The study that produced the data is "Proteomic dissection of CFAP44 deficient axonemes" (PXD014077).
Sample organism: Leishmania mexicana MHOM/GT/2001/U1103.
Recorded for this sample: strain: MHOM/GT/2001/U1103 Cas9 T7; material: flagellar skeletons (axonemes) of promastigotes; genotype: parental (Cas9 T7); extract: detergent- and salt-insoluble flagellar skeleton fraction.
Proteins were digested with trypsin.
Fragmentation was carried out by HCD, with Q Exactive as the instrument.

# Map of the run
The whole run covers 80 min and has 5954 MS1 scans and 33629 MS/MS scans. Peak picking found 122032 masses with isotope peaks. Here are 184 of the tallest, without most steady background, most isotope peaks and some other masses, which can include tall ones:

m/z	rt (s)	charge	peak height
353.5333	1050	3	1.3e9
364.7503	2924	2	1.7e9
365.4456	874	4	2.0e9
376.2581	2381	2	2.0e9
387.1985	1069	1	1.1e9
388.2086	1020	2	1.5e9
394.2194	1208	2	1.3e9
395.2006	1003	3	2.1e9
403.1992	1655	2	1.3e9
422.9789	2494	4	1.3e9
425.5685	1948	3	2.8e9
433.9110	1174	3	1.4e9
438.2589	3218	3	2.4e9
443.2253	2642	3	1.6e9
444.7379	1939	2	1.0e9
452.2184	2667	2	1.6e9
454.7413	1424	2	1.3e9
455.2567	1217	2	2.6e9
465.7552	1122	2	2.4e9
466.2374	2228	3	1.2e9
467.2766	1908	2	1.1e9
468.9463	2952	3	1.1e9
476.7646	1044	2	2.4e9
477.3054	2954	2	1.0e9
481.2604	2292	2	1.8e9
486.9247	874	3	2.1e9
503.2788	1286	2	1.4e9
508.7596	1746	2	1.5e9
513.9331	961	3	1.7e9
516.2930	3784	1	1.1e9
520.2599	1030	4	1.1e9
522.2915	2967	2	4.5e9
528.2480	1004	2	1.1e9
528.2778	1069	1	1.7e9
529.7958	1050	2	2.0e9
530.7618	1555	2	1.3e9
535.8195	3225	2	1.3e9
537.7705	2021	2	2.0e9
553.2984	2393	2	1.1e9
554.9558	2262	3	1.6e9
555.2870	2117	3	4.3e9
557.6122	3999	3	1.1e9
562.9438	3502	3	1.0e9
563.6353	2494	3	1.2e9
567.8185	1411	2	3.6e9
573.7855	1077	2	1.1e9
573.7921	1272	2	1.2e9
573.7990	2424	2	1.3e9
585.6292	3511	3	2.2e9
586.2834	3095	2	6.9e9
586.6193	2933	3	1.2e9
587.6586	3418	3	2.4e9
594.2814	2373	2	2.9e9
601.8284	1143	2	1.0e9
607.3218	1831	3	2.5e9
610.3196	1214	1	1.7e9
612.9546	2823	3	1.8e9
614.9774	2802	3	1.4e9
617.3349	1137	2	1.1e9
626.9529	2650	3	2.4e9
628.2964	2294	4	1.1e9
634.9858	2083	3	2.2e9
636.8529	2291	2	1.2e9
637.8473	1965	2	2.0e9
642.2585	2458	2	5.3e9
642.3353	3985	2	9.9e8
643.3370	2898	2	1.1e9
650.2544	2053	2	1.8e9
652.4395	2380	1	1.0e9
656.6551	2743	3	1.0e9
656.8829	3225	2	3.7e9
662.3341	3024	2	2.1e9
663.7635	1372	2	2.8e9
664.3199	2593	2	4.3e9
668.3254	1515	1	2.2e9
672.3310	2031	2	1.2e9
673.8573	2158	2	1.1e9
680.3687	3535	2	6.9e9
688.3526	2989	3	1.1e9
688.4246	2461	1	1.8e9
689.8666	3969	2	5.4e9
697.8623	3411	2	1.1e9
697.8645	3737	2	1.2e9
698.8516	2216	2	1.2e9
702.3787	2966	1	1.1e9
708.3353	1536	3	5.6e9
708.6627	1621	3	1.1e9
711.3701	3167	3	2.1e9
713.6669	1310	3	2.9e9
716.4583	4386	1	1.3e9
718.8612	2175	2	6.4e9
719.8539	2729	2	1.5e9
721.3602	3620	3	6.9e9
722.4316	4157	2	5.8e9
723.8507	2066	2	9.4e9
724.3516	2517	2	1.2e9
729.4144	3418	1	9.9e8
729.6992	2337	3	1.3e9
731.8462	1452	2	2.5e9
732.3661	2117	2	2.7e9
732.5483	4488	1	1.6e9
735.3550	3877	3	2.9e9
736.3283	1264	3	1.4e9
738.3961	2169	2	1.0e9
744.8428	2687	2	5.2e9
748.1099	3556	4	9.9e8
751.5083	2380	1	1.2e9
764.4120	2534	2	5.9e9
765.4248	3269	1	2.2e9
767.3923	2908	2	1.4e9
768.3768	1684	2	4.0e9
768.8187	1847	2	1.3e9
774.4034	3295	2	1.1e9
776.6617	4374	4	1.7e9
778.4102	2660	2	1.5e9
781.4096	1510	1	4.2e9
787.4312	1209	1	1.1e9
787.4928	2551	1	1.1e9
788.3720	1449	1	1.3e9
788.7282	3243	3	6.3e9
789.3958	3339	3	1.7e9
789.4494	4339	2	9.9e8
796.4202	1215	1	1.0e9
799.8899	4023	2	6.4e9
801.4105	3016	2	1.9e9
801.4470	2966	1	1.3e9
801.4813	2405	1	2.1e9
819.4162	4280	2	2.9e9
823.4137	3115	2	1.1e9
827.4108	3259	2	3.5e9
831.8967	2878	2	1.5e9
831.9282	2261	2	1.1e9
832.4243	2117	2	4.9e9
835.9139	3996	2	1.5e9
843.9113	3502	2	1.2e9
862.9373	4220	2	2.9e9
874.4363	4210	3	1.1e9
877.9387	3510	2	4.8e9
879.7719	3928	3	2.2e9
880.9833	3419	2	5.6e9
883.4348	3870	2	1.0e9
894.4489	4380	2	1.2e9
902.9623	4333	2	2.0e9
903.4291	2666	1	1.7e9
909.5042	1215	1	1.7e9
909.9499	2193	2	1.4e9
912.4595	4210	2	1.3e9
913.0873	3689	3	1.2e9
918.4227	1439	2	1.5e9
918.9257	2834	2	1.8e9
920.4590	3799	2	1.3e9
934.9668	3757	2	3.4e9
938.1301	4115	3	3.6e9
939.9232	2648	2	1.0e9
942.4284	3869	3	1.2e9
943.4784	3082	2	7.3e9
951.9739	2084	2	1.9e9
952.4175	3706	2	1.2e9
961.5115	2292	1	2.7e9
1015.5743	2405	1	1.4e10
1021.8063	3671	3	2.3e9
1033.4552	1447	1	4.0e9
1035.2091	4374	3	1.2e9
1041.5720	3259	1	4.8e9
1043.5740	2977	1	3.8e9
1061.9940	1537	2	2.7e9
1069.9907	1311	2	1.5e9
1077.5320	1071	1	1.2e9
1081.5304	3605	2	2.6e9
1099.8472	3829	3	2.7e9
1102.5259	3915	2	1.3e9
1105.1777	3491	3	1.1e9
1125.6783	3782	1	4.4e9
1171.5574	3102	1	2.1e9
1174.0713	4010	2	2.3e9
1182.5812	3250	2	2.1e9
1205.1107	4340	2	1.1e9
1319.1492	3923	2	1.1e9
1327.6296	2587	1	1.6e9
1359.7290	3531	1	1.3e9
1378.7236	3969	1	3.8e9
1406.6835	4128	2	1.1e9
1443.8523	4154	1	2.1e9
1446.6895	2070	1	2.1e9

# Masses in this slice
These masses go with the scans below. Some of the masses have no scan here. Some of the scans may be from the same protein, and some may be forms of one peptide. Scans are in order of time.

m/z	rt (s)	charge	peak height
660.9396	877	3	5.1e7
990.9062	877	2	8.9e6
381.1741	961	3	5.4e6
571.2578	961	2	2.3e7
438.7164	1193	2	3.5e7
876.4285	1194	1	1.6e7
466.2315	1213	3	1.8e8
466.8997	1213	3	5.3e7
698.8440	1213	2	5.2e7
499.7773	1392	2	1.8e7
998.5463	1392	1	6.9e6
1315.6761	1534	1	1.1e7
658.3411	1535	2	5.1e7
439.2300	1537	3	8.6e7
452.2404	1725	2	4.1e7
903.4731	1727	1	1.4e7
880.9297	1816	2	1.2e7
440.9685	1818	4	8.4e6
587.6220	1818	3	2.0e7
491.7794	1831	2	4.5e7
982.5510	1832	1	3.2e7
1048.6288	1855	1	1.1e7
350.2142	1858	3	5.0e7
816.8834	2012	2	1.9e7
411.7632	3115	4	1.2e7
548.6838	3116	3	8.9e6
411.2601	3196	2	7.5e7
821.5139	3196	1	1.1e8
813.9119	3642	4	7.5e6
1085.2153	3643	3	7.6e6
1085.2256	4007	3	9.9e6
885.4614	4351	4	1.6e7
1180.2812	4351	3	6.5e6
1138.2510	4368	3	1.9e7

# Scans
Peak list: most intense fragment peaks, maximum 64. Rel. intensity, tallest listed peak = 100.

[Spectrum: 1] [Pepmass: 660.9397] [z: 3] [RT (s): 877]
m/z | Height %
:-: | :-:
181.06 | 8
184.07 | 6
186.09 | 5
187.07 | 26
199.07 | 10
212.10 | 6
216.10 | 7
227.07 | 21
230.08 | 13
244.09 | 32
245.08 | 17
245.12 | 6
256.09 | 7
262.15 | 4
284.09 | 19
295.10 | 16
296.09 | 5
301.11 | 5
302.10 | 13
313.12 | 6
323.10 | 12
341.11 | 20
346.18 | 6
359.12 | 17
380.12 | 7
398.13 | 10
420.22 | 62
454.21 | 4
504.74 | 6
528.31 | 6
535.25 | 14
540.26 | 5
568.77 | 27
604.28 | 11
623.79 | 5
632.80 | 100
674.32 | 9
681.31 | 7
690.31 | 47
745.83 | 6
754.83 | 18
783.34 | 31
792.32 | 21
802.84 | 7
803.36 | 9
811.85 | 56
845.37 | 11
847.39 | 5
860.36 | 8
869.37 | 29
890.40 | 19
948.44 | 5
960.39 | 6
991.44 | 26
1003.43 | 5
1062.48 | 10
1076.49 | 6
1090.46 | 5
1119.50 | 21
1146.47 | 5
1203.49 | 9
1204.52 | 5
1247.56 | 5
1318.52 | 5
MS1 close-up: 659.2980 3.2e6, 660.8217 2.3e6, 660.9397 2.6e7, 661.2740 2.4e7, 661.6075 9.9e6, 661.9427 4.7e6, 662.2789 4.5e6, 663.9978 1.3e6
Ions assigned: 262.15 is y2+, 420.22 is y4+, 535.25 is y5+, 346.18 is y6++, 454.21 is y8++, 504.74 is y9++, 540.26 is y10++, 568.77 is y11++, 604.28 is y12++, 632.80 is y13++, 690.31 is y14++, 754.83 is y15++, 783.34 is y16++, 811.85 is y17++, 869.37 is y18++, 244.09 is b3+, 359.12 is b4+, 245.12 is y2-NH3+, 674.32 is y6-NH3+, 803.36 is y7-NH3+, 890.40 is y8-NH3+, 991.44 is y9-NH3+, 1062.48 is y10-NH3+, 1119.50 is y11-NH3+, 1247.56 is y13-NH3+, 623.79 is y13-H2O++, 681.31 is y14-H2O++, 745.83 is y15-H2O++, 802.84 is y17-H2O++, 860.36 is y18-H2O++, 341.11 is b4-H2O+, 398.13 is b5-H2O+, 216.10 is a3+, 186.09 is GAG internal, 187.07 is GE internal, 227.07 is ED-H2O internal, 230.08 is DGG internal, 245.08 is ED internal, 284.09 is GED-H2O internal, 301.11 is DGAG internal, 302.10 is GED internal
Proposed peptides:
1. GGEDGGEDGAGATSERDSASR, probability 0.99

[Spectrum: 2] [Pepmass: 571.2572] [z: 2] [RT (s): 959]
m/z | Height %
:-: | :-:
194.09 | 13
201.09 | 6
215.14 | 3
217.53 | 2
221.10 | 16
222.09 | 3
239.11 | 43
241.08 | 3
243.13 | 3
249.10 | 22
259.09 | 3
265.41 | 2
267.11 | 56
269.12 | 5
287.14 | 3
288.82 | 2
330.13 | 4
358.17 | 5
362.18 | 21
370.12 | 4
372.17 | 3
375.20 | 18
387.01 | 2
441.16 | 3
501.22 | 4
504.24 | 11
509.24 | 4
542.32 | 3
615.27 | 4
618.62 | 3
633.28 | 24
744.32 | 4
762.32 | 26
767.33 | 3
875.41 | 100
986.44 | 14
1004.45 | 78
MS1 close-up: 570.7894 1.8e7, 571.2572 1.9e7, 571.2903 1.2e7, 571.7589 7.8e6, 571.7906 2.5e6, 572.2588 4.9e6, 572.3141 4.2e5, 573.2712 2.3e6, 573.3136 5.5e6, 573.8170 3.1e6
Ions assigned: 375.20 is y3+, 504.24 is y4+, 633.28 is y5+, 762.32 is y6+, 875.41 is y7+, 1004.45 is y8+, 267.11 is b2+, 509.24 is b4+, 287.14 is y2-NH3+, 358.17 is y3-NH3+, 615.27 is y5-H2O+, 744.32 is y6-H2O+, 986.44 is y8-H2O+, 249.10 is b2-H2O+, 362.18 is b3-H2O+, 239.11 is a2+, 201.09 is EA internal, 215.14 is EL-CO internal, 241.08 is EE-H2O internal, 243.13 is EL internal, 259.09 is EE internal, 330.13 is EEA internal, 372.17 is ELE internal, 501.22 is ELEE internal
Proposed peptides:
1. HELEEEAER, probability 0.90

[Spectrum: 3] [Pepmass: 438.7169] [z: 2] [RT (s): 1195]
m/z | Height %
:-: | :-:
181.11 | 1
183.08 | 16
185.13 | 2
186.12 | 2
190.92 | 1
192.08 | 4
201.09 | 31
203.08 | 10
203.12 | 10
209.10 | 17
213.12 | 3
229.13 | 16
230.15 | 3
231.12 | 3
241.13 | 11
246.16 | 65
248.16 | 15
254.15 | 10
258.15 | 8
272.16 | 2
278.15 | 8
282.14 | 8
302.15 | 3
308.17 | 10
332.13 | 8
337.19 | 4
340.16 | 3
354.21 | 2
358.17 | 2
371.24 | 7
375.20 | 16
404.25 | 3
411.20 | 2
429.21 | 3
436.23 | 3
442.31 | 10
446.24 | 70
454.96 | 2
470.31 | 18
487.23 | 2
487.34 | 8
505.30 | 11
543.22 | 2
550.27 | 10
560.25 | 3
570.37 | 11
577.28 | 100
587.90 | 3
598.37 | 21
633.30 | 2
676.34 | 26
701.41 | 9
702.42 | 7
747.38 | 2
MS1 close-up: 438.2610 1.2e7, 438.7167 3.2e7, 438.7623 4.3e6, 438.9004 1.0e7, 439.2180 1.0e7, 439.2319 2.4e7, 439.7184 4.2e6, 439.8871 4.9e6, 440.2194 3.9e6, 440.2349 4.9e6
Ions assigned: 246.16 is y2+, 375.20 is y3+, 446.24 is y4+, 577.28 is y5+, 676.34 is y6+, 747.38 is y7+, 201.09 is b2+, 229.13 is y2-NH3+, 358.17 is y3-NH3+, 429.21 is y4-NH3+, 560.25 is y5-NH3+, 183.08 is b2-H2O+, 282.14 is b3-H2O+, 272.16 is a3+, 203.08 is MA internal, 203.12 is VM-CO internal, 231.12 is VM internal, 302.15 is AVM internal, 332.13 is MAE internal
Proposed peptides:
1. EAVMAEAR, probability 0.99

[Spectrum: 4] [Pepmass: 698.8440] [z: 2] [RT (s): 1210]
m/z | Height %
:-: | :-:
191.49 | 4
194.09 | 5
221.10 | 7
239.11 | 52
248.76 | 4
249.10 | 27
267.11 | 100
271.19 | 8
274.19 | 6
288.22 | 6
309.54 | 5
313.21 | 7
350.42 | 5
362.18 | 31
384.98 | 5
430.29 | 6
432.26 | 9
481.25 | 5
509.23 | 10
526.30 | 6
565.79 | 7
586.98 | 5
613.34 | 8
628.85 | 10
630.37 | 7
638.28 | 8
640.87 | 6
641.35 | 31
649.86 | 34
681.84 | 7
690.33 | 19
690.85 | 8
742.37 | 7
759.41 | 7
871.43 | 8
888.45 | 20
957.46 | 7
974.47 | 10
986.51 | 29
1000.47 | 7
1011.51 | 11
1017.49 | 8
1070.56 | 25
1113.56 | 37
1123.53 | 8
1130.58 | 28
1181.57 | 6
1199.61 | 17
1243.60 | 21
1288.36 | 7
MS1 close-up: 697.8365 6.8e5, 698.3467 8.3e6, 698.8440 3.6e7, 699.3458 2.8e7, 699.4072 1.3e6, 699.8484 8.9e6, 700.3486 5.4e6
Relative to scan 2, this peptide measures about 255.17 Da heavier. The peaks in common include that scan's b2+ and b4+. Moved by the same mass: that scan's y3+ to 630.37 (y5+ here), y4+ to 759.41 (y6+ here), y5+ to 888.45 (y7+ here), y6+ to 1017.49 (y8+ here), y7+ to 1130.58 (y9+ here).
Ions assigned: 274.19 is y2+, 430.29 is y3+, 630.37 is y5+, 759.41 is y6+, 888.45 is y7+, 1017.49 is y8+, 1130.58 is y9+, 565.79 is y9++, 267.11 is b2+, 509.23 is b4+, 638.28 is b5+, 613.34 is y5-NH3+, 742.37 is y6-NH3+, 871.43 is y7-NH3+, 1000.47 is y8-NH3+, 1113.56 is y9-NH3+, 249.10 is b2-H2O+, 362.18 is b3-H2O+, 239.11 is a2+, 690.33 is prec-NH3++
Proposed peptides:
1. HELEEEAERVR, probability 0.99

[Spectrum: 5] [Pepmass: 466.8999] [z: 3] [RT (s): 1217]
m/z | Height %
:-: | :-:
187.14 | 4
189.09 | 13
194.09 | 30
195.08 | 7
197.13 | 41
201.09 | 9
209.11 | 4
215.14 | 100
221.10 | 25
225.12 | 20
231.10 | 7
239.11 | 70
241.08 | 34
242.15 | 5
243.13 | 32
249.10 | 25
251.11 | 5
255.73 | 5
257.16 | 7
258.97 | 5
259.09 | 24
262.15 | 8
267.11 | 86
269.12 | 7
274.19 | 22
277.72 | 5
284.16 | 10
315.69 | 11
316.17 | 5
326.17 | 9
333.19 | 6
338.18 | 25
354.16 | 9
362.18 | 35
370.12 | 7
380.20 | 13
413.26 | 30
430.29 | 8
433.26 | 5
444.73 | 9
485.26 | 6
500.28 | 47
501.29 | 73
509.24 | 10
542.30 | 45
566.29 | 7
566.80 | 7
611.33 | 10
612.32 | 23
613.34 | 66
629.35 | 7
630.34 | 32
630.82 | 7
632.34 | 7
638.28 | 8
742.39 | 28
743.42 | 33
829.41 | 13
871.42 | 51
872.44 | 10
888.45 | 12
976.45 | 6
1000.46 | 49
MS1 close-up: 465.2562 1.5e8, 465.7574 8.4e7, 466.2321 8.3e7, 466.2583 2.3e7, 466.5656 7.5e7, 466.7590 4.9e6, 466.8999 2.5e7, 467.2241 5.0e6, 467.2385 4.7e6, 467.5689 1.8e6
Ions assigned: 274.19 is y2+, 430.29 is y3+, 315.69 is y5++, 888.45 is y7+, 444.73 is y7++, 267.11 is b2+, 380.20 is b3+, 509.24 is b4+, 638.28 is b5+, 257.16 is y2-NH3+, 413.26 is y3-NH3+, 542.30 is y4-NH3+, 613.34 is y5-NH3+, 742.39 is y6-NH3+, 871.42 is y7-NH3+, 1000.46 is y8-NH3+, 249.10 is b2-H2O+, 362.18 is b3-H2O+, 239.11 is a2+, 201.09 is EA internal, 215.14 is EL-CO internal, 225.12 is EL-H2O internal, 231.10 is EE-CO internal, 241.08 is EE-H2O internal, 243.13 is EL internal, 259.09 is EE internal
Proposed peptides:
1. HELEEEAERVR isolated at M+2, probability 0.99

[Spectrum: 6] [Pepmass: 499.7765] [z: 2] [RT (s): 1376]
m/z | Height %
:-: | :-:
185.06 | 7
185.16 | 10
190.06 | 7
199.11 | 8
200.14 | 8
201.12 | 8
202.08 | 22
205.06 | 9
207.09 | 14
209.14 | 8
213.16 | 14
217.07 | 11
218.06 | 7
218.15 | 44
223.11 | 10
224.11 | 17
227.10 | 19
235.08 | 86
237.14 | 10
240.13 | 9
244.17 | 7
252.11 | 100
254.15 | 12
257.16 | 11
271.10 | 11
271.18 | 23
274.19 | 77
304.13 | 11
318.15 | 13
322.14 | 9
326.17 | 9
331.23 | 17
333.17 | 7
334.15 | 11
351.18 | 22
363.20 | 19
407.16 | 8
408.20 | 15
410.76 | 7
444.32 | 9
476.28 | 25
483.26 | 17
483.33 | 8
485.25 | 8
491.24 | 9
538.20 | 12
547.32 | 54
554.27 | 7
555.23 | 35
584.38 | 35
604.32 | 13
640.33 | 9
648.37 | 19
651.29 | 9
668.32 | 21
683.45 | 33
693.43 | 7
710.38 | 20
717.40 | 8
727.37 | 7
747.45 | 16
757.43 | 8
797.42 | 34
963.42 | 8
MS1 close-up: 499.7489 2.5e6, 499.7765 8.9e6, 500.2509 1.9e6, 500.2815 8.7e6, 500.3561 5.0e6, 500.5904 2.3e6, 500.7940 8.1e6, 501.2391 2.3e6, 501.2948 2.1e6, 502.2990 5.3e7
Ions assigned: 218.15 is y2+, 331.23 is y3+, 444.32 is y4+, 648.37 is y6+, 252.11 is b2+, 351.18 is b3+, 408.20 is b4+, 555.23 is b5+, 668.32 is b6+, 200.14 is y2-H2O+, 201.12 is y2-NH3+, 584.38 is y6-CH4SO+, 683.45 is y7-CH4SO+, 235.08 is b2-NH3+, 333.17 is b3-H2O+, 334.15 is b3-NH3+, 491.24 is b5-CH4SO+, 538.20 is b5-NH3+, 604.32 is b6-CH4SO+, 651.29 is b6-NH3+, 717.40 is b7-CH4SO+, 224.11 is a2+, 304.13 is VGM[+15.9949] internal, 318.15 is GM[+15.9949]L internal
Proposed peptides:
1. NHVGM[+15.9949]LLAK, probability 0.99

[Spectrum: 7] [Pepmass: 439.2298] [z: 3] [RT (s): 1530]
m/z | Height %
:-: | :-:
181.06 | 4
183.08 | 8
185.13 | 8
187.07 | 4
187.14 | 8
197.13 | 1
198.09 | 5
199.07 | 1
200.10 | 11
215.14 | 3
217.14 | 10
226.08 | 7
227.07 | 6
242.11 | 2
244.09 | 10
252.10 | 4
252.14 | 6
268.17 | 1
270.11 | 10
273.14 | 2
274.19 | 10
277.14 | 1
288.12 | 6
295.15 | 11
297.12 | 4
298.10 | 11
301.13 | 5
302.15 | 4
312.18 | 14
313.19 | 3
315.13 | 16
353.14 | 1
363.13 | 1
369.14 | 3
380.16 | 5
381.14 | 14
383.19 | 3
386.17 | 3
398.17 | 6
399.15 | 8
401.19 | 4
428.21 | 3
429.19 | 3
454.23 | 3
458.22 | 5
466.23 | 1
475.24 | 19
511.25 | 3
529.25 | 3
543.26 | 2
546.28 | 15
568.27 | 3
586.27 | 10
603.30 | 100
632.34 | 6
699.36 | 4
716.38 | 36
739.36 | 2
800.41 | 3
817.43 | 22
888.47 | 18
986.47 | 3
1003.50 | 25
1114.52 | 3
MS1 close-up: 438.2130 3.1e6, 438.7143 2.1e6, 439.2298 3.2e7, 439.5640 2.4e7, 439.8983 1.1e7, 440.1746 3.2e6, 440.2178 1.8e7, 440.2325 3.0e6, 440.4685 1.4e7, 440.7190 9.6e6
Ions assigned: 312.18 is y2+, 475.24 is y3+, 546.28 is y4+, 603.30 is y5+, 302.15 is y5++, 716.38 is y6+, 817.43 is y7+, 888.47 is y8+, 1003.50 is y9+, 185.13 is b2+, 313.19 is b3+, 428.21 is b4+, 295.15 is y2-NH3+, 458.22 is y3-NH3+, 529.25 is y4-NH3+, 586.27 is y5-NH3+, 699.36 is y6-NH3+, 800.41 is y7-NH3+, 986.47 is y9-NH3+, 1114.52 is y10-NH3+, 187.07 is DA internal, 187.14 is TL-CO internal, 197.13 is TL-H2O internal, 200.10 is AQ internal, 215.14 is TL internal, 244.09 is QD internal, 270.11 is DAT-H2O internal, 273.14 is YH-CO internal, 288.12 is DAT internal, 301.13 is YH internal, 315.13 is AQD internal, 386.17 is AQDA internal, 429.19 is GAYH internal
Proposed peptides:
1. IAQDATLGAYHR, probability 0.99

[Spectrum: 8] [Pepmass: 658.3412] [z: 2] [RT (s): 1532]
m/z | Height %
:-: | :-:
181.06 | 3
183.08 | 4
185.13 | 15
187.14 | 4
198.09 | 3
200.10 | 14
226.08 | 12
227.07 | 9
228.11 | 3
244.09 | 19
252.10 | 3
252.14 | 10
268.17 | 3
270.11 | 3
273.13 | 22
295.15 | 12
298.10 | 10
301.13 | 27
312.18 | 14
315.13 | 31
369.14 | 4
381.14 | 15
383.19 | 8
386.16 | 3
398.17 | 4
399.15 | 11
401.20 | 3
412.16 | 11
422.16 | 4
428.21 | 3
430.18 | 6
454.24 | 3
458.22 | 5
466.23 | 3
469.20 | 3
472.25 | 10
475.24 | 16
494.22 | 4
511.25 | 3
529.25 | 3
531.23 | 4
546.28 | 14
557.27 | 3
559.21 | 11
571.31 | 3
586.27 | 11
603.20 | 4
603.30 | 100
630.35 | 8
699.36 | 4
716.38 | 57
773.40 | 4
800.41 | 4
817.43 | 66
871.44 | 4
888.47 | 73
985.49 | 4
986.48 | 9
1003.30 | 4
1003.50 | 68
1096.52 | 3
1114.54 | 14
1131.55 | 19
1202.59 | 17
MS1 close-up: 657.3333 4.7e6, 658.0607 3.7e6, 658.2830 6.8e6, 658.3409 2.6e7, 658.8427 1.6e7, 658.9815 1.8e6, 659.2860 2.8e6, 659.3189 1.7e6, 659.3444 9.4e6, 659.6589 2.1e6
The same neutral mass as scan 7, at another charge and at about the same time. The peaks in common include scan 7's y2+, y3+, y4+, y5+, y6+, y7+, y8+ and y9+.
Ions assigned: 312.18 is y2+, 475.24 is y3+, 546.28 is y4+, 603.30 is y5+, 716.38 is y6+, 817.43 is y7+, 888.47 is y8+, 1003.50 is y9+, 1131.55 is y10+, 1202.59 is y11+, 185.13 is b2+, 428.21 is b4+, 295.15 is y2-NH3+, 458.22 is y3-NH3+, 529.25 is y4-NH3+, 586.27 is y5-NH3+, 699.36 is y6-NH3+, 800.41 is y7-NH3+, 871.44 is y8-NH3+, 985.49 is y9-H2O+, 1114.54 is y10-NH3+, 557.27 is y10-H2O++, 200.10 is AQ internal, 244.09 is QD internal, 273.13 is YH-CO internal, 301.13 is YH internal, 315.13 is AQD internal
Proposed peptides:
1. IAQDATLGAYHR, probability 0.99

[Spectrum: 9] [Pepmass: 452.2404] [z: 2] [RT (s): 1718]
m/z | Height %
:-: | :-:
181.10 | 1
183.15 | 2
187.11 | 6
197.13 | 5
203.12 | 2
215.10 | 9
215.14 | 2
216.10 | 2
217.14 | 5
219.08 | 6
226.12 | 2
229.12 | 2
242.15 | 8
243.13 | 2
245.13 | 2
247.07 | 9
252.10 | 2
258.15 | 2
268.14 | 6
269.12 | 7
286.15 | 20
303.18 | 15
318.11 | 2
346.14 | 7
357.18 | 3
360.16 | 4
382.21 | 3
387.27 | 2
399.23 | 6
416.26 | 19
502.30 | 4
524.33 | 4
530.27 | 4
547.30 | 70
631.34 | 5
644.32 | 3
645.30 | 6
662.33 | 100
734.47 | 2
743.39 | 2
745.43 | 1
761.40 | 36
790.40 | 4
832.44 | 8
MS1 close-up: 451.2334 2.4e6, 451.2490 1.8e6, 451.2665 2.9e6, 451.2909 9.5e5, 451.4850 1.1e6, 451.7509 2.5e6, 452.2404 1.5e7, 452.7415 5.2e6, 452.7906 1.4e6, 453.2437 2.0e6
Ions assigned: 303.18 is y2+, 416.26 is y3+, 547.30 is y4+, 662.33 is y5+, 761.40 is y6+, 832.44 is y7+, 242.15 is b3+, 357.18 is b4+, 286.15 is y2-NH3+, 399.23 is y3-NH3+, 530.27 is y4-NH3+, 644.32 is y5-H2O+, 645.30 is y5-NH3+, 743.39 is y6-H2O+, 187.11 is VD-CO internal, 215.10 is VD internal, 217.14 is MI-CO internal, 219.08 is DM-CO internal, 245.13 is MI internal, 247.07 is DM internal, 346.14 is VDM internal, 360.16 is DMI internal
Proposed peptides:
1. AAVDMIQR, probability 0.99

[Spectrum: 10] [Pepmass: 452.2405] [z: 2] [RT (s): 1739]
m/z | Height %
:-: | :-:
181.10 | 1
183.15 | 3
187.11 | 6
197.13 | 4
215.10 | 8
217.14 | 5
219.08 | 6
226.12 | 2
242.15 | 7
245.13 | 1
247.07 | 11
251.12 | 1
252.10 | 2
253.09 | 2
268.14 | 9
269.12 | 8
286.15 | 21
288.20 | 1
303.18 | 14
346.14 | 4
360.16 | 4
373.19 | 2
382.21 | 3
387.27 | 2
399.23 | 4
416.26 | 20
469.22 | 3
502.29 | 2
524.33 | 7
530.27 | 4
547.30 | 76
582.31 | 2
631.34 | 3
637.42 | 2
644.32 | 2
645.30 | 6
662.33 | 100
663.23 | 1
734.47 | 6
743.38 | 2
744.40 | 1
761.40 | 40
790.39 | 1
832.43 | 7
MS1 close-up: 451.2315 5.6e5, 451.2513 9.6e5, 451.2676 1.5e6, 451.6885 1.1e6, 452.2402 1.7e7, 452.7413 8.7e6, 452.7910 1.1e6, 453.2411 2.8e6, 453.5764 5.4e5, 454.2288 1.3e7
Same precursor as scan 9 and at about the same time. The peaks in common include that scan's b3+, y2+, y3+, y4+, y5+, y6+ and y7+.
Ions assigned: 303.18 is y2+, 416.26 is y3+, 547.30 is y4+, 662.33 is y5+, 761.40 is y6+, 832.43 is y7+, 242.15 is b3+, 286.15 is y2-NH3+, 399.23 is y3-NH3+, 530.27 is y4-NH3+, 644.32 is y5-H2O+, 645.30 is y5-NH3+, 743.38 is y6-H2O+, 187.11 is VD-CO internal, 215.10 is VD internal, 217.14 is MI-CO internal, 219.08 is DM-CO internal, 245.13 is MI internal, 247.07 is DM internal, 346.14 is VDM internal, 360.16 is DMI internal, 373.19 is MIQ internal
Proposed peptides:
1. AAVDMIQR, probability 0.99

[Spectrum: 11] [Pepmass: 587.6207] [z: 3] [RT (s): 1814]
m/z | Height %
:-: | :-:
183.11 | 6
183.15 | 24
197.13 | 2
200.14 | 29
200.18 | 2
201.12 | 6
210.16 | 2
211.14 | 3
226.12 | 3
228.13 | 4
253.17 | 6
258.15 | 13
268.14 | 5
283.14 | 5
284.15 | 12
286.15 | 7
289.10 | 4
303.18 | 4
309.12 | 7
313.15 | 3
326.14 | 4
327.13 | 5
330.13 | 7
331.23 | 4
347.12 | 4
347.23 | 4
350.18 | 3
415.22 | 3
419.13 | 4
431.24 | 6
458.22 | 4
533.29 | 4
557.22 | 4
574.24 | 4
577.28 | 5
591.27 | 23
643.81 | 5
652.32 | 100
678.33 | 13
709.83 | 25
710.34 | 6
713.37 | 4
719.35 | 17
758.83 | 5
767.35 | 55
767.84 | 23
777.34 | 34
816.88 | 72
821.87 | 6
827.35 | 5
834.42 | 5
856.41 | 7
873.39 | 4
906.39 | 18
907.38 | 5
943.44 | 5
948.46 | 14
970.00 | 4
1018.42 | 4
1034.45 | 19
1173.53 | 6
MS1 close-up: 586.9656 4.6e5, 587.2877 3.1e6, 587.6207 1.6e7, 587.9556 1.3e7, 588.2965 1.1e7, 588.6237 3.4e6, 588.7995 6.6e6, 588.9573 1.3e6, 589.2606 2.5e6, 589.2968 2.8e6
Ions assigned: 303.18 is y2+, 431.24 is y3+, 591.27 is y4+, 777.34 is y5+, 906.39 is y6+, 1034.45 is y7+, 652.32 is y9++, 709.83 is y10++, 767.35 is y11++, 816.88 is y12++, 458.22 is b4+, 286.15 is y2-NH3+, 574.24 is y4-NH3+, 643.81 is y9-NH3++, 758.83 is y11-NH3++, 210.16 is b2-H2O+, 211.14 is b2-NH3+, 577.28 is b9-NH3++, 200.18 is a2+, 289.10 is C[+57.0215]Q internal, 330.13 is VDD internal, 347.12 is WC[+57.0215] internal
Proposed peptides:
1. KVDDLRQEWC[+57.0215]QQR, probability 0.99

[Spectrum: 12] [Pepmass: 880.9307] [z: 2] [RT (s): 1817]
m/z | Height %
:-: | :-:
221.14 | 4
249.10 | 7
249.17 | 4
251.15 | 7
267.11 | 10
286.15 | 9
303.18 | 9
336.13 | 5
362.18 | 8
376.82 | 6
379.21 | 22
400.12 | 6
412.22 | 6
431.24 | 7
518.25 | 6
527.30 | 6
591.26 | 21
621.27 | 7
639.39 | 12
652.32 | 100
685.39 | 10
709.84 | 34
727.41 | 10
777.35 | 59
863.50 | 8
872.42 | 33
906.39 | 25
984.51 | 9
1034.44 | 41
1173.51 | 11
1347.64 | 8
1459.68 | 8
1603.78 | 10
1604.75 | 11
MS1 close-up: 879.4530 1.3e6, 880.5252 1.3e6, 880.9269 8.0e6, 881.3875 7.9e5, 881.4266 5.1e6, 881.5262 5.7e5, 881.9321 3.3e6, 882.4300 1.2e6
The same neutral mass as scan 11, at another charge and at about the same time. Shared peaks include scan 11's y2+, y3+, y4+, y5+, y6+, y7+, y9++ and y10++.
Ions assigned: 303.18 is y2+, 431.24 is y3+, 591.26 is y4+, 777.35 is y5+, 906.39 is y6+, 1034.44 is y7+, 652.32 is y9++, 709.84 is y10++, 727.41 is b6+, 984.51 is b8+, 286.15 is y2-NH3+, 1173.51 is y8-NH3+, 872.42 is prec-NH3++, 527.30 is LRQE internal
Proposed peptides:
1. KVDDLRQEWC[+57.0215]QQR, probability 0.99

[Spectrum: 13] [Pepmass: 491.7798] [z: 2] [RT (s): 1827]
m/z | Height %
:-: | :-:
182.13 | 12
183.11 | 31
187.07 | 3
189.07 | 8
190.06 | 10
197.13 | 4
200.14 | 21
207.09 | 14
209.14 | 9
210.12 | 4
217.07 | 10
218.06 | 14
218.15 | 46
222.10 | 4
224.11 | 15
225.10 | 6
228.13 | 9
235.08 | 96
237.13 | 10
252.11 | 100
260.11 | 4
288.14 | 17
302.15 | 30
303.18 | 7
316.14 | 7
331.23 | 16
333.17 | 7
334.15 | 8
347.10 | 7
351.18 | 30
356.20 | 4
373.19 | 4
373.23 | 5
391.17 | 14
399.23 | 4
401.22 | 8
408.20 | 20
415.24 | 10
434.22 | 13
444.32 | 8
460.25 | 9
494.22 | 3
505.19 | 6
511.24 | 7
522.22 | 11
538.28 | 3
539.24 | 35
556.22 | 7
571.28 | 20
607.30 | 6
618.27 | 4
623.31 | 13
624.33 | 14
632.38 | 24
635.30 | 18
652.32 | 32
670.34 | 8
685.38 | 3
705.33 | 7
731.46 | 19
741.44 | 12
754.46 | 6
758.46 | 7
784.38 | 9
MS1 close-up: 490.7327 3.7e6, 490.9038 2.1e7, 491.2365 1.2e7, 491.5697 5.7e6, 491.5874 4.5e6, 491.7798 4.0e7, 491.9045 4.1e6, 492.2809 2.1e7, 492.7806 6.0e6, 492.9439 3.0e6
Against scan 6, the neutral mass is about 15.99 Da lighter. Recurring here: scan 6's b2+, b3+, b4+, y2+, y3+ and y4+. Moved by the same mass: that scan's b5+ to 539.24, b6+ to 652.32, y6+ to 632.38.
Ions assigned: 218.15 is y2+, 331.23 is y3+, 444.32 is y4+, 632.38 is y6+, 731.46 is y7+, 252.11 is b2+, 351.18 is b3+, 408.20 is b4+, 539.24 is b5+, 652.32 is b6+, 200.14 is y2-H2O+, 235.08 is b2-NH3+, 333.17 is b3-H2O+, 334.15 is b3-NH3+, 391.17 is b4-NH3+, 522.22 is b5-NH3+, 635.30 is b6-NH3+, 224.11 is a2+, 511.24 is a5+, 624.33 is a6+, 189.07 is GM internal, 209.14 is HV-CO internal, 237.13 is HV internal, 288.14 is VGM internal, 302.15 is GML internal, 401.22 is VGML internal, 415.24 is GMLL internal
Proposed peptides:
1. NHVGMLLAK, probability 0.99

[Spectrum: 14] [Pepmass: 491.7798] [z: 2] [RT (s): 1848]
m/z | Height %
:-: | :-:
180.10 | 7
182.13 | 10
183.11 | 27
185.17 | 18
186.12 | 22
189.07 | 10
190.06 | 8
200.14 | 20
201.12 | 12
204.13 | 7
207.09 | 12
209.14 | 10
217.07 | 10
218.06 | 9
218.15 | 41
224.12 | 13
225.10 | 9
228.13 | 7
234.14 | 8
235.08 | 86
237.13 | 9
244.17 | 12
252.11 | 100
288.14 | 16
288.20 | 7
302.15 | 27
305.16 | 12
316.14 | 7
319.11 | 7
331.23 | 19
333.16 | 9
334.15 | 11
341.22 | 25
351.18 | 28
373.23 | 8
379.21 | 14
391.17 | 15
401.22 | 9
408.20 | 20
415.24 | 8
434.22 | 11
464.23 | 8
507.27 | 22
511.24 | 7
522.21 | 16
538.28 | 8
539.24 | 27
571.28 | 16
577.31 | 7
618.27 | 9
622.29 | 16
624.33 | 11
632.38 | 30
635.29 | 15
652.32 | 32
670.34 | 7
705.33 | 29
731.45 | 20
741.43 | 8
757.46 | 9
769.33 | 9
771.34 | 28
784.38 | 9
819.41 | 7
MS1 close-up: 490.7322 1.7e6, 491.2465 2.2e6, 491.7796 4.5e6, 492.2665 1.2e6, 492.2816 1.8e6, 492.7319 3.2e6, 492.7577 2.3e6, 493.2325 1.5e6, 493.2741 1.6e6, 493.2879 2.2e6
The same precursor as scan 13 and at about the same time. Recurring here: that scan's b3+, b4+, b5+, b6+, y2+, y3+, y6+ and y7+.
Ions assigned: 218.15 is y2+, 331.23 is y3+, 632.38 is y6+, 731.45 is y7+, 252.11 is b2+, 351.18 is b3+, 408.20 is b4+, 539.24 is b5+, 652.32 is b6+, 200.14 is y2-H2O+, 201.12 is y2-NH3+, 235.08 is b2-NH3+, 333.16 is b3-H2O+, 334.15 is b3-NH3+, 391.17 is b4-NH3+, 522.21 is b5-NH3+, 635.29 is b6-NH3+, 819.41 is b8-NH3+, 224.12 is a2+, 511.24 is a5+, 624.33 is a6+, 189.07 is GM internal, 209.14 is HV-CO internal, 237.13 is HV internal, 288.14 is VGM internal, 302.15 is GML internal, 401.22 is VGML internal, 415.24 is GMLL internal
Proposed peptides:
1. NHVGMLLAK, probability 0.99

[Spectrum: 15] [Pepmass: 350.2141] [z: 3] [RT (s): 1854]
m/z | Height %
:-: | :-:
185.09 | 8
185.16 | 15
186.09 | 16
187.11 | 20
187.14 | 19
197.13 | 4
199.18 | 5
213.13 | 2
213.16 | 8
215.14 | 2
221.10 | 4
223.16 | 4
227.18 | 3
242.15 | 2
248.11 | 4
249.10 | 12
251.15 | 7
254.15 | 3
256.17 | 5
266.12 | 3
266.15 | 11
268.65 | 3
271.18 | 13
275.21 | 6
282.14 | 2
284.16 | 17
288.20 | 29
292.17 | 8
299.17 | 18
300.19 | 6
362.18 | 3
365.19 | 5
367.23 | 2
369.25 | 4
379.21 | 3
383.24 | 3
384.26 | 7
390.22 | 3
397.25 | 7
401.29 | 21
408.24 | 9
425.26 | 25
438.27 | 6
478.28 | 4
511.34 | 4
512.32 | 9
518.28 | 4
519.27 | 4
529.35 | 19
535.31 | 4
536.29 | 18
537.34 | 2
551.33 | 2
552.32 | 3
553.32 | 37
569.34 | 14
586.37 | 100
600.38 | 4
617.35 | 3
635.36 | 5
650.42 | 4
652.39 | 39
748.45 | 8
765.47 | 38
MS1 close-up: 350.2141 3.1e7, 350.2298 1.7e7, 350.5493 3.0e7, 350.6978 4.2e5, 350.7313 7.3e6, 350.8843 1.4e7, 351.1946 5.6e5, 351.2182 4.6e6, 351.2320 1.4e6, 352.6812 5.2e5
Ions assigned: 288.20 is y2+, 425.26 is y3+, 213.13 is y3++, 553.32 is y4+, 652.39 is y5+, 765.47 is y6+, 383.24 is y6++, 185.09 is b2+, 284.16 is b3+, 397.25 is b4+, 271.18 is y2-NH3+, 408.24 is y3-NH3+, 535.31 is y4-H2O+, 536.29 is y4-NH3+, 268.65 is y4-NH3++, 635.36 is y5-NH3+, 748.45 is y6-NH3+, 266.15 is b3-H2O+, 369.25 is a4+, 185.16 is VL-CO internal, 187.11 is SV internal, 213.16 is VL internal, 223.16 is HL-CO internal, 251.15 is HL internal, 266.12 is QH internal, 365.19 is VQH internal, 379.21 is QHL internal, 478.28 is LVQH internal
Proposed peptides:
1. PSVLVQHLR, probability 0.99

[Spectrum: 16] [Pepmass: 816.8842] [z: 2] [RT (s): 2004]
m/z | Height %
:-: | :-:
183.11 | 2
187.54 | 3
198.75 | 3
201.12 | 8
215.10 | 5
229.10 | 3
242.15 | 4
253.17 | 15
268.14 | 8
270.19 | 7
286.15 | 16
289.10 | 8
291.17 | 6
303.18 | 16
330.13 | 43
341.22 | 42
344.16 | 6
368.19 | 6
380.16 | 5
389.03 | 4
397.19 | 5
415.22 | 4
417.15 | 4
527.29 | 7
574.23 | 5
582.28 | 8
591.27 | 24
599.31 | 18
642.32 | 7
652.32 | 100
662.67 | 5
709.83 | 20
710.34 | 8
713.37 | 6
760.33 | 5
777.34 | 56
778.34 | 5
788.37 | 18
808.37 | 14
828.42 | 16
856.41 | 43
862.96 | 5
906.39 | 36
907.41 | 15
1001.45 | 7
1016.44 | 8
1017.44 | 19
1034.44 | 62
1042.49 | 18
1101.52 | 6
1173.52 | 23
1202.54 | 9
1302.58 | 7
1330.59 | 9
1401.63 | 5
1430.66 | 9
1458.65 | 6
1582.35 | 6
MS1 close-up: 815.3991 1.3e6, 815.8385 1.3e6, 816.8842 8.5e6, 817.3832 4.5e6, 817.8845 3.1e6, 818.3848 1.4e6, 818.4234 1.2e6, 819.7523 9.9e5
Compared with scan 11, the neutral mass is about 128.09 Da lighter. Recurring here: scan 11's y2+, y4+, y5+, y6+, y7+, y9++ and y10++. Shifted by that mass: scan 11's b4+ to 330.13 (b3+ here).
Ions assigned: 303.18 is y2+, 591.27 is y4+, 777.34 is y5+, 906.39 is y6+, 1034.44 is y7+, 652.32 is y9++, 709.83 is y10++, 215.10 is b2+, 330.13 is b3+, 599.31 is b5+, 856.41 is b7+, 1042.49 is b8+, 1202.54 is b9+, 1330.59 is b10+, 1458.65 is b11+, 286.15 is y2-NH3+, 574.23 is y4-NH3+, 760.33 is y5-NH3+, 1016.44 is y7-H2O+, 1173.52 is y8-NH3+, 1401.63 is y10-NH3+, 582.28 is b5-NH3+, 710.34 is b6-NH3+, 828.42 is a7+, 1302.58 is a10+, 1430.66 is a11+, 808.37 is prec-NH3++, 270.19 is LR internal, 289.10 is C[+57.0215]Q internal, 417.15 is C[+57.0215]QQ internal, 527.29 is LRQE internal
Proposed peptides:
1. VDDLRQEWC[+57.0215]QQR, probability 0.99

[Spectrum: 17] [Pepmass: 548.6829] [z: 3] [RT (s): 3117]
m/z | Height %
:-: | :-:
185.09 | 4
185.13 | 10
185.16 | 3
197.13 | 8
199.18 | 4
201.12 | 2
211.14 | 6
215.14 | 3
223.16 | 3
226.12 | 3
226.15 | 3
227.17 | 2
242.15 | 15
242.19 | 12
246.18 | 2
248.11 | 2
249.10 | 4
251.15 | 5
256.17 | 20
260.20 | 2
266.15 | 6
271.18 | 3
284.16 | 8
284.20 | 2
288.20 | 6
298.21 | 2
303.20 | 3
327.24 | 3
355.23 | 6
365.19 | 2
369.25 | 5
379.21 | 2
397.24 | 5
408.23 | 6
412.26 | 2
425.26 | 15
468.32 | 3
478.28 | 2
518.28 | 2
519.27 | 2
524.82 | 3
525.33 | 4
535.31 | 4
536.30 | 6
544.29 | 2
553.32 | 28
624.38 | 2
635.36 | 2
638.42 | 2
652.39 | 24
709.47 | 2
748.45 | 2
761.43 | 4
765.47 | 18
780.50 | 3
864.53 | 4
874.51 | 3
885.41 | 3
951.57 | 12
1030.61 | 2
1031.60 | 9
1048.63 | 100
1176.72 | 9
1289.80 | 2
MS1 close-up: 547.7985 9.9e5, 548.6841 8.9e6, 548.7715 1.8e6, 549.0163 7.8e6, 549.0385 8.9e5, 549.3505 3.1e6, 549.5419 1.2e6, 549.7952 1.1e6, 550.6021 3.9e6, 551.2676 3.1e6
Compared with scan 15, the neutral mass is about 595.41 Da heavier. The peaks in common include scan 15's y2+, y3+, y4+, y5+ and y6+. Moved by the same mass: scan 15's b2+ to 780.50 (b8+ here).
Ions assigned: 288.20 is y2+, 425.26 is y3+, 553.32 is y4+, 652.39 is y5+, 765.47 is y6+, 951.57 is y8+, 1048.63 is y9+, 524.82 is y9++, 1176.72 is y10+, 1289.80 is y11+, 242.15 is b3+, 355.23 is b4+, 468.32 is b5+, 780.50 is b8+, 271.18 is y2-NH3+, 408.23 is y3-NH3+, 535.31 is y4-H2O+, 536.30 is y4-NH3+, 635.36 is y5-NH3+, 748.45 is y6-NH3+, 1030.61 is y9-H2O+, 1031.60 is y9-NH3+, 327.24 is a4+, 185.09 is PS internal, 185.13 is AL internal, 199.18 is LL-CO internal, 223.16 is HL-CO internal, 226.15 is KP internal, 227.17 is LL internal, 242.19 is LK internal, 251.15 is HL internal, 256.17 is AAL internal, 266.15 is PSV-H2O internal, 284.16 is PSV internal, 298.21 is ALL internal, 365.19 is VQH internal, 369.25 is AALL internal, 379.21 is QHL internal, 397.24 is PSVL internal, 412.26 is KPSV internal, 478.28 is LVQH internal
Proposed peptides:
1. VAALLKPSVLVQHLR, probability 0.99

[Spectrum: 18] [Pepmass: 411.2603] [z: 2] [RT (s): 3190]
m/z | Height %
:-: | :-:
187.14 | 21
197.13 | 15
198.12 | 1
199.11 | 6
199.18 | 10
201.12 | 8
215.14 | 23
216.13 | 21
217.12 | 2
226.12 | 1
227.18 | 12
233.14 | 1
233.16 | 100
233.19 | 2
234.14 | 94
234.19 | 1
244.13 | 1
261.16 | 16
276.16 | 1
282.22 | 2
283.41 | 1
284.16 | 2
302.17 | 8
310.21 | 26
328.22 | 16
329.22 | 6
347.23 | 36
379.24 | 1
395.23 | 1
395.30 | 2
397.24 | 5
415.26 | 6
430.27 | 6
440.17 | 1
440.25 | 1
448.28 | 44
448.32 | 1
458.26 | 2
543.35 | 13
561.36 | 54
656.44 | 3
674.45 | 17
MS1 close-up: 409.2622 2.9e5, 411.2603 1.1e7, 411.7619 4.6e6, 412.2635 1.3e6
Ions assigned: 234.14 is y2+, 347.23 is y3+, 448.28 is y4+, 561.36 is y5+, 674.45 is y6+, 261.16 is b2+, 216.13 is y2-H2O+, 217.12 is y2-NH3+, 329.22 is y3-H2O+, 430.27 is y4-H2O+, 543.35 is y5-H2O+, 656.44 is y6-H2O+, 233.16 is a2+, 187.14 is LT-CO internal, 197.13 is LT-H2O internal, 199.18 is LL-CO internal, 201.12 is LS internal, 215.14 is LT internal, 227.18 is LL internal, 284.16 is TLS-H2O internal, 302.17 is TLS internal, 310.21 is LLT-H2O internal, 328.22 is LLT internal, 415.26 is LTLS internal
Proposed peptides:
1. FLLTLSK, probability 0.99

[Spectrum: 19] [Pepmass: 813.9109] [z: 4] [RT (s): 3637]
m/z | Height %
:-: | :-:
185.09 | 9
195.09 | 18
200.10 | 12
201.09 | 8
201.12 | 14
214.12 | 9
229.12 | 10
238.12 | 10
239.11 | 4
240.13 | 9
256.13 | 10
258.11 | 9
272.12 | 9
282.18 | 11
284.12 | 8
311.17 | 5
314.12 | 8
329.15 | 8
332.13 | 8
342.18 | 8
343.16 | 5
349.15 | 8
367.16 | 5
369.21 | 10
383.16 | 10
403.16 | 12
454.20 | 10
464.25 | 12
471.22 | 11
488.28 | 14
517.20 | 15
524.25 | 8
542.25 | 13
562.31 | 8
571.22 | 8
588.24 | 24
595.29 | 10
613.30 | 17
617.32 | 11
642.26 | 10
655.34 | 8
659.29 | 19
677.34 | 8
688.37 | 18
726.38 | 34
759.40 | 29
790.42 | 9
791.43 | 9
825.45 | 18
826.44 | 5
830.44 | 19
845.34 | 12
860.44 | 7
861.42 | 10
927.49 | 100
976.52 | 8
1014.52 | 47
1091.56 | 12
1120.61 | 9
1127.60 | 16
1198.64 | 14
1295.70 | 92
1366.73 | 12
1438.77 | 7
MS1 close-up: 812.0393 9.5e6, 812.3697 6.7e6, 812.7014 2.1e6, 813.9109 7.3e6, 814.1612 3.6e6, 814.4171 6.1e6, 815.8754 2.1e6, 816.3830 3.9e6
Ions assigned: 488.28 is y4+, 617.32 is y5+, 688.37 is y6+, 759.40 is y7+, 830.44 is y8+, 927.49 is y9+, 464.25 is y9++, 1014.52 is y10+, 1127.60 is y11+, 1198.64 is y12+, 1295.70 is y13+, 1366.73 is y14+, 214.12 is b3+, 342.18 is b4+, 471.22 is b5+, 542.25 is b6+, 613.30 is b7+, 726.38 is b8+, 825.45 is b9+, 454.20 is b5-NH3+, 524.25 is b6-H2O+, 595.29 is b7-H2O+, 185.09 is PS internal, 200.10 is AQ internal, 201.09 is EA internal, 201.12 is LS internal, 229.12 is VE internal, 238.12 is APS-H2O internal, 240.13 is AAP internal, 256.13 is APS internal, 258.11 is QE internal, 272.12 is EAA internal, 282.18 is PAL internal, 311.17 is AAPA internal, 314.12 is PSM[+15.9949]-H2O internal, 329.15 is AQE internal, 332.13 is PSM[+15.9949] internal, 343.16 is AAAE internal, 369.21 is PALS internal, 403.16 is APSM[+15.9949] internal, 517.20 is PSM[+15.9949]AN internal, 588.24 is PSM[+15.9949]ANA internal
Proposed peptides:
1. AAAQEAALVEATTAPSM[+15.9949]ANAAPALSPAAAELAER isolated at M+1, probability 0.90
2. AAAQEAALVEATTAPSM[+15.9949]AN[+0.9840]AAPALSPAAAELAER, probability 0.10

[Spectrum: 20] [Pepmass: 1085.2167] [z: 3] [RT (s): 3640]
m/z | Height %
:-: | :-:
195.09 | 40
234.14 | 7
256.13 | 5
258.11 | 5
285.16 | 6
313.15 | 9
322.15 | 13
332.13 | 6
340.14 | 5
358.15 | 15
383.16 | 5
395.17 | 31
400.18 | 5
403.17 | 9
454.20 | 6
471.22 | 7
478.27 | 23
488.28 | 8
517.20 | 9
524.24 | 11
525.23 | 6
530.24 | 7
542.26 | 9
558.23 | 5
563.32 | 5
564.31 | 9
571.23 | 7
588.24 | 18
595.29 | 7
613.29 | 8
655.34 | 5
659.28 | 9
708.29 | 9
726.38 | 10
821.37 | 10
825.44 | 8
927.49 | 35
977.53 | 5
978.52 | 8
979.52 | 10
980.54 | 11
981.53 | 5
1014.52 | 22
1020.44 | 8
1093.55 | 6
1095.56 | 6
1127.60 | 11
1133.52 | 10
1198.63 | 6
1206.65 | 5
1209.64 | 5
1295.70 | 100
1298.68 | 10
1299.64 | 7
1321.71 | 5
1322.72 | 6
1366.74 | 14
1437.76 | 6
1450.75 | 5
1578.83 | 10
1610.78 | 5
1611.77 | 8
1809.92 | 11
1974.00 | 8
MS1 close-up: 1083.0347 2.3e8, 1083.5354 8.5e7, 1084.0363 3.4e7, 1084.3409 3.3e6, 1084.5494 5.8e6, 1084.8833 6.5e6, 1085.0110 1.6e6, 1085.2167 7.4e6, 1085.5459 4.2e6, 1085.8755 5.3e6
Ions assigned: 488.28 is y4+, 927.49 is y9+, 1014.52 is y10+, 1127.60 is y11+, 564.31 is y11++, 1198.63 is y12+, 1295.70 is y13+, 1366.74 is y14+, 1437.76 is y15+, 471.22 is b5+, 542.26 is b6+, 613.29 is b7+, 726.38 is b8+, 825.44 is b9+, 1298.68 is b14+, 454.20 is b5-NH3+, 524.24 is b6-H2O+, 525.23 is b6-NH3+, 595.29 is b7-H2O+, 1611.77 is b17-H2O+, 256.13 is APS internal, 258.11 is QE internal, 332.13 is PSM[+15.9949] internal, 400.18 is AAQE internal, 403.17 is APSM[+15.9949] internal, 517.20 is PSM[+15.9949]AN internal, 588.24 is PSM[+15.9949]ANA internal
Proposed peptides:
1. AAAQEAALVEATTAPSM[+15.9949]ANAAPALSPAAAELAER isolated at M+2, probability 0.90

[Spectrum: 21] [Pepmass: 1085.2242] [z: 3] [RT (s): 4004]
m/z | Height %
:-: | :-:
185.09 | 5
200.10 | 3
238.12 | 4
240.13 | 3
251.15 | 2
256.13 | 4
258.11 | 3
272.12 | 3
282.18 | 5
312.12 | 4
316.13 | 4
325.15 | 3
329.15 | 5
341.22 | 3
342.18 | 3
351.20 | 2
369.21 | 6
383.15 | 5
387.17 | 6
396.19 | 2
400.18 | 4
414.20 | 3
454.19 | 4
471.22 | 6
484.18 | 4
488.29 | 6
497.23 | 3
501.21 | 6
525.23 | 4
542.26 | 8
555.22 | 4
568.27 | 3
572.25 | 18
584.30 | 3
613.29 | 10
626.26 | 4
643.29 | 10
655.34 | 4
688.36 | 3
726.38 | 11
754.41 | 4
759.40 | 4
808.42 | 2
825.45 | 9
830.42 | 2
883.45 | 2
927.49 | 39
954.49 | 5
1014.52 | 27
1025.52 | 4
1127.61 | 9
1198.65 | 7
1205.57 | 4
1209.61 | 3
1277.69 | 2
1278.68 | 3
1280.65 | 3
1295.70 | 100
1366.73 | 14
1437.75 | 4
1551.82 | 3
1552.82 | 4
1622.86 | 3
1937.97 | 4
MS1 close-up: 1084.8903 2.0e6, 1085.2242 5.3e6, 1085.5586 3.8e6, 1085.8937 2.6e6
Ions assigned: 488.29 is y4+, 688.36 is y6+, 759.40 is y7+, 830.42 is y8+, 927.49 is y9+, 1014.52 is y10+, 1127.61 is y11+, 1198.65 is y12+, 1295.70 is y13+, 1366.73 is y14+, 1437.75 is y15+, 1551.82 is y16+, 1622.86 is y17+, 342.18 is b4+, 471.22 is b5+, 542.26 is b6+, 613.29 is b7+, 726.38 is b8+, 825.45 is b9+, 954.49 is b10+, 1025.52 is b11+, 1277.69 is y13-H2O+, 1278.68 is y13-NH3+, 1205.57 is y25-NH3++, 325.15 is b4-NH3+, 454.19 is b5-NH3+, 525.23 is b6-NH3+, 808.42 is b9-NH3+, 1209.61 is b13-H2O+, 1280.65 is b14-H2O+, 185.09 is PS internal, 200.10 is AQ internal, 238.12 is APS-H2O internal, 240.13 is AAP internal, 256.13 is APS internal, 258.11 is QE internal, 272.12 is EAA internal, 282.18 is PAL internal, 329.15 is AQE internal, 369.21 is PALS internal, 400.18 is AAQE internal, 1552.82 is y16+ iso1
Proposed peptides:
1. AAAQEAALVEATTAPSM[+15.9949]ANAAPALSPAAAELAER isolated at M+2, probability 0.90

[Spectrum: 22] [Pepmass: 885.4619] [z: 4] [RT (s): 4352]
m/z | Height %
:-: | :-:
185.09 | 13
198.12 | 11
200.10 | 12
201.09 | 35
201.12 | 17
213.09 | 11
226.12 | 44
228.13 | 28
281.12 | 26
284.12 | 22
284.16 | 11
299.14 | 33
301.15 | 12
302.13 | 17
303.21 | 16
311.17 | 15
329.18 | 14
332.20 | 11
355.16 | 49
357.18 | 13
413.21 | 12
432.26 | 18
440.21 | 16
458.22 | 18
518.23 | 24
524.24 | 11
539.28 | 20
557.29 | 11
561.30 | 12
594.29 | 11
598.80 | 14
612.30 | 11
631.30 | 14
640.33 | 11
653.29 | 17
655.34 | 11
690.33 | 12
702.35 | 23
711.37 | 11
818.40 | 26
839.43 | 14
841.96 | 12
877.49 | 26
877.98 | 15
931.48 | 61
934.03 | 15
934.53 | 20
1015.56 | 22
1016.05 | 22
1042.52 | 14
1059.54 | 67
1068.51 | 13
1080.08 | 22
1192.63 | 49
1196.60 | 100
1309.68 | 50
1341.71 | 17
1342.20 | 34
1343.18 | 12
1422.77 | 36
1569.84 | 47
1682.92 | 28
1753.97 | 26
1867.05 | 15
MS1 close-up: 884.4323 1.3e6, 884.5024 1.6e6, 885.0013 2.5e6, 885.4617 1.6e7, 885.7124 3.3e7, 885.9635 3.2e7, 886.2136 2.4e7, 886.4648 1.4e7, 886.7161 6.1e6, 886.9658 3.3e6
Ions assigned: 303.21 is y2+, 432.26 is y3+, 561.30 is y4+, 690.33 is y5+, 818.40 is y6+, 931.48 is y7+, 311.17 is y7+++, 1059.54 is y8+, 1196.60 is y9+, 598.80 is y9++, 1309.68 is y10+, 655.34 is y10++, 1422.77 is y11+, 1569.84 is y12+, 1682.92 is y13+, 841.96 is y13++, 1753.97 is y14+, 877.49 is y14++, 1867.05 is y15+, 934.03 is y15++, 1015.56 is y16++, 1080.08 is y17++, 1192.63 is y19++, 1341.71 is y22++, 228.13 is b3+, 357.18 is b4+, 458.22 is b5+, 557.29 is b6+, 1042.52 is y8-NH3+, 440.21 is b5-H2O+, 539.28 is b6-H2O+, 640.33 is b7-H2O+, 711.37 is b8-H2O+, 839.43 is b9-H2O+, 329.18 is a4+, 185.09 is PS internal, 198.12 is QP-CO internal, 200.10 is AQ internal, 201.09 is AE internal, 201.12 is TV internal, 226.12 is QP internal, 281.12 is PSN-H2O internal, 284.12 is AET-H2O internal, 299.14 is PSN internal, 301.15 is TAQ internal, 302.13 is AET internal, 332.20 is ALF internal, 355.16 is PQE internal, 518.23 is PQEY internal, 524.24 is PSNPQ internal, 631.30 is PQEYL internal, 653.29 is PSNPQE internal, 702.35 is PQEYLA internal, 934.53 is y15++ iso1
Proposed peptides:
1. GVAETVTAQPSNPQEYLALFLLHQLQEEERK, probability 0.99

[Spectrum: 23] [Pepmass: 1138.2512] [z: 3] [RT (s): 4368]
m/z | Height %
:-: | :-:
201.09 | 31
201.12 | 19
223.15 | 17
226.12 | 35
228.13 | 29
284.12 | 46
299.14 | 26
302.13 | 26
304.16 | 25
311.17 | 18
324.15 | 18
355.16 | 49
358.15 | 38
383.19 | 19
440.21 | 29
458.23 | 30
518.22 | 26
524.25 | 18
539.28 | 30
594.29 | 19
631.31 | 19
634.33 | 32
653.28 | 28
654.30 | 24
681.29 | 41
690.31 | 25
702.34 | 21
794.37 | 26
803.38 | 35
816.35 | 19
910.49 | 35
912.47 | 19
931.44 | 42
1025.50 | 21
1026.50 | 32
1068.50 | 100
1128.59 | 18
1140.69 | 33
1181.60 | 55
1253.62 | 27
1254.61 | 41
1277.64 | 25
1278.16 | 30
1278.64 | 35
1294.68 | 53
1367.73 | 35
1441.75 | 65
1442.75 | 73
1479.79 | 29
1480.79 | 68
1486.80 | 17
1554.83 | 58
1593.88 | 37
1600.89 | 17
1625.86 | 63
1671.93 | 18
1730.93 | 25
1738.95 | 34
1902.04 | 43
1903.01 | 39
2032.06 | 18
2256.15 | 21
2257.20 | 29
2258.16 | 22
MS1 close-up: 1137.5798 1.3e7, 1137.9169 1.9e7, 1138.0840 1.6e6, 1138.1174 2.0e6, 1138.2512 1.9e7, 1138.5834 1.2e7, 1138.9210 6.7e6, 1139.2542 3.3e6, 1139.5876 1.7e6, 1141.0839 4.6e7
Ions assigned: 304.16 is y2+, 690.31 is y5+, 803.38 is y6+, 931.44 is y7+, 1068.50 is y8+, 1181.60 is y9+, 1294.68 is y10+, 1441.75 is y11+, 1554.83 is y12+, 1625.86 is y13+, 1738.95 is y14+, 1902.04 is y15+, 2256.15 is y18+, 1128.59 is y18++, 1277.64 is y21++, 228.13 is b3+, 458.23 is b5+, 440.21 is b5-H2O+, 539.28 is b6-H2O+, 1480.79 is b27-H2O++, 201.09 is AE internal, 201.12 is TV internal, 226.12 is QP internal, 284.12 is AET-H2O internal, 299.14 is PSN internal, 302.13 is AET internal, 355.16 is PQE internal, 518.22 is PQEY internal, 524.25 is PSNPQ internal, 631.31 is PQEYL internal, 702.34 is PQEYLA internal, 1442.75 is y11+ iso1
Proposed peptides:
1. GVAETVTAQPSNPQEYLALFLLHQLQEEER isolated at M+2, probability 0.95

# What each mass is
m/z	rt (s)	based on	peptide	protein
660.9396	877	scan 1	GGEDGGEDGAGATSERDSASR	Uncharacterized protein (E9AMH0)
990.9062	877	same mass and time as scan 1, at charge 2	GGEDGGEDGAGATSERDSASR	Uncharacterized protein (E9AMH0)
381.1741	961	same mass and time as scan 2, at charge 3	HELEEEAER	Uncharacterized protein (E9AMH0)
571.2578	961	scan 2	HELEEEAER	Uncharacterized protein (E9AMH0)
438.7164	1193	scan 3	EAVMAEAR	Uncharacterized protein (E9AMH0)
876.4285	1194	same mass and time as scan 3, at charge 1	EAVMAEAR	Uncharacterized protein (E9AMH0)
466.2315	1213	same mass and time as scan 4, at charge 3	HELEEEAERVR	Uncharacterized protein (E9AMH0)
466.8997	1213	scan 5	HELEEEAERVR isolated at M+2	Uncharacterized protein (E9AMH0)
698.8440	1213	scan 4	HELEEEAERVR	Uncharacterized protein (E9AMH0)
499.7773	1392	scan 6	NHVGM[+15.9949]LLAK	Uncharacterized protein (E9AMH0)
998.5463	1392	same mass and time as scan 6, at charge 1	NHVGM[+15.9949]LLAK	Uncharacterized protein (E9AMH0)
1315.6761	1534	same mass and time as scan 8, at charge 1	IAQDATLGAYHR	Uncharacterized protein (E9AMH0)
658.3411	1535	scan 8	IAQDATLGAYHR	Uncharacterized protein (E9AMH0)
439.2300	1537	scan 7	IAQDATLGAYHR	Uncharacterized protein (E9AMH0)
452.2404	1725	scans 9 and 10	AAVDMIQR	Uncharacterized protein (E9AMH0)
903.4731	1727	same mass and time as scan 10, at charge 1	AAVDMIQR	Uncharacterized protein (E9AMH0)
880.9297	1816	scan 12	KVDDLRQEWC[+57.0215]QQR	Uncharacterized protein (E9AMH0)
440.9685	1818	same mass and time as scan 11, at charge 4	KVDDLRQEWC[+57.0215]QQR	Uncharacterized protein (E9AMH0)
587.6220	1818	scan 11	KVDDLRQEWC[+57.0215]QQR	Uncharacterized protein (E9AMH0)
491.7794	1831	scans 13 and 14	NHVGMLLAK	Uncharacterized protein (E9AMH0)
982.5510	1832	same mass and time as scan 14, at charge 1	NHVGMLLAK	Uncharacterized protein (E9AMH0)
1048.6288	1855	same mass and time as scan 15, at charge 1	PSVLVQHLR	Uncharacterized protein (E9AMH0)
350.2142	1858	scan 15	PSVLVQHLR	Uncharacterized protein (E9AMH0)
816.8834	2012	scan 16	VDDLRQEWC[+57.0215]QQR	Uncharacterized protein (E9AMH0)
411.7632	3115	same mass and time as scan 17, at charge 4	VAALLKPSVLVQHLR	Uncharacterized protein (E9AMH0)
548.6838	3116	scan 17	VAALLKPSVLVQHLR	Uncharacterized protein (E9AMH0)
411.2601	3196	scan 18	FLLTLSK	Uncharacterized protein (E9AMH0)
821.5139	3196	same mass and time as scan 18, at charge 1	FLLTLSK	Uncharacterized protein (E9AMH0)
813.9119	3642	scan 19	AAAQEAALVEATTAPSM[+15.9949]ANAAPALSPAAAELAER isolated at M+1	Uncharacterized protein (E9AMH0)
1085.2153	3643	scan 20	AAAQEAALVEATTAPSM[+15.9949]ANAAPALSPAAAELAER isolated at M+2	Uncharacterized protein (E9AMH0)
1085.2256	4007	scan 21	AAAQEAALVEATTAPSM[+15.9949]ANAAPALSPAAAELAER isolated at M+2	Uncharacterized protein (E9AMH0)
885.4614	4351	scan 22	GVAETVTAQPSNPQEYLALFLLHQLQEEERK	Uncharacterized protein (E9AMH0)
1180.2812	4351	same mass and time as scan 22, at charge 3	GVAETVTAQPSNPQEYLALFLLHQLQEEERK	Uncharacterized protein (E9AMH0)
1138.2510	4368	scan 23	GVAETVTAQPSNPQEYLALFLLHQLQEEER isolated at M+2	Uncharacterized protein (E9AMH0)

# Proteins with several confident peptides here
- Scans 1, 2, 3, 4, 5, 6, 7, 8, 9, 10, 11, 12, 13, 14, 15, 16, 17, 18, 19, 20, 21, 22 and 23: 15 peptides of Uncharacterized protein (LMXM_08_0960, E9AMH0). These scans cover residues 8-47, 56-68, 74-81, 126-146, 154-161, 170-176, 184-240 and 281-295 of its 565 residues.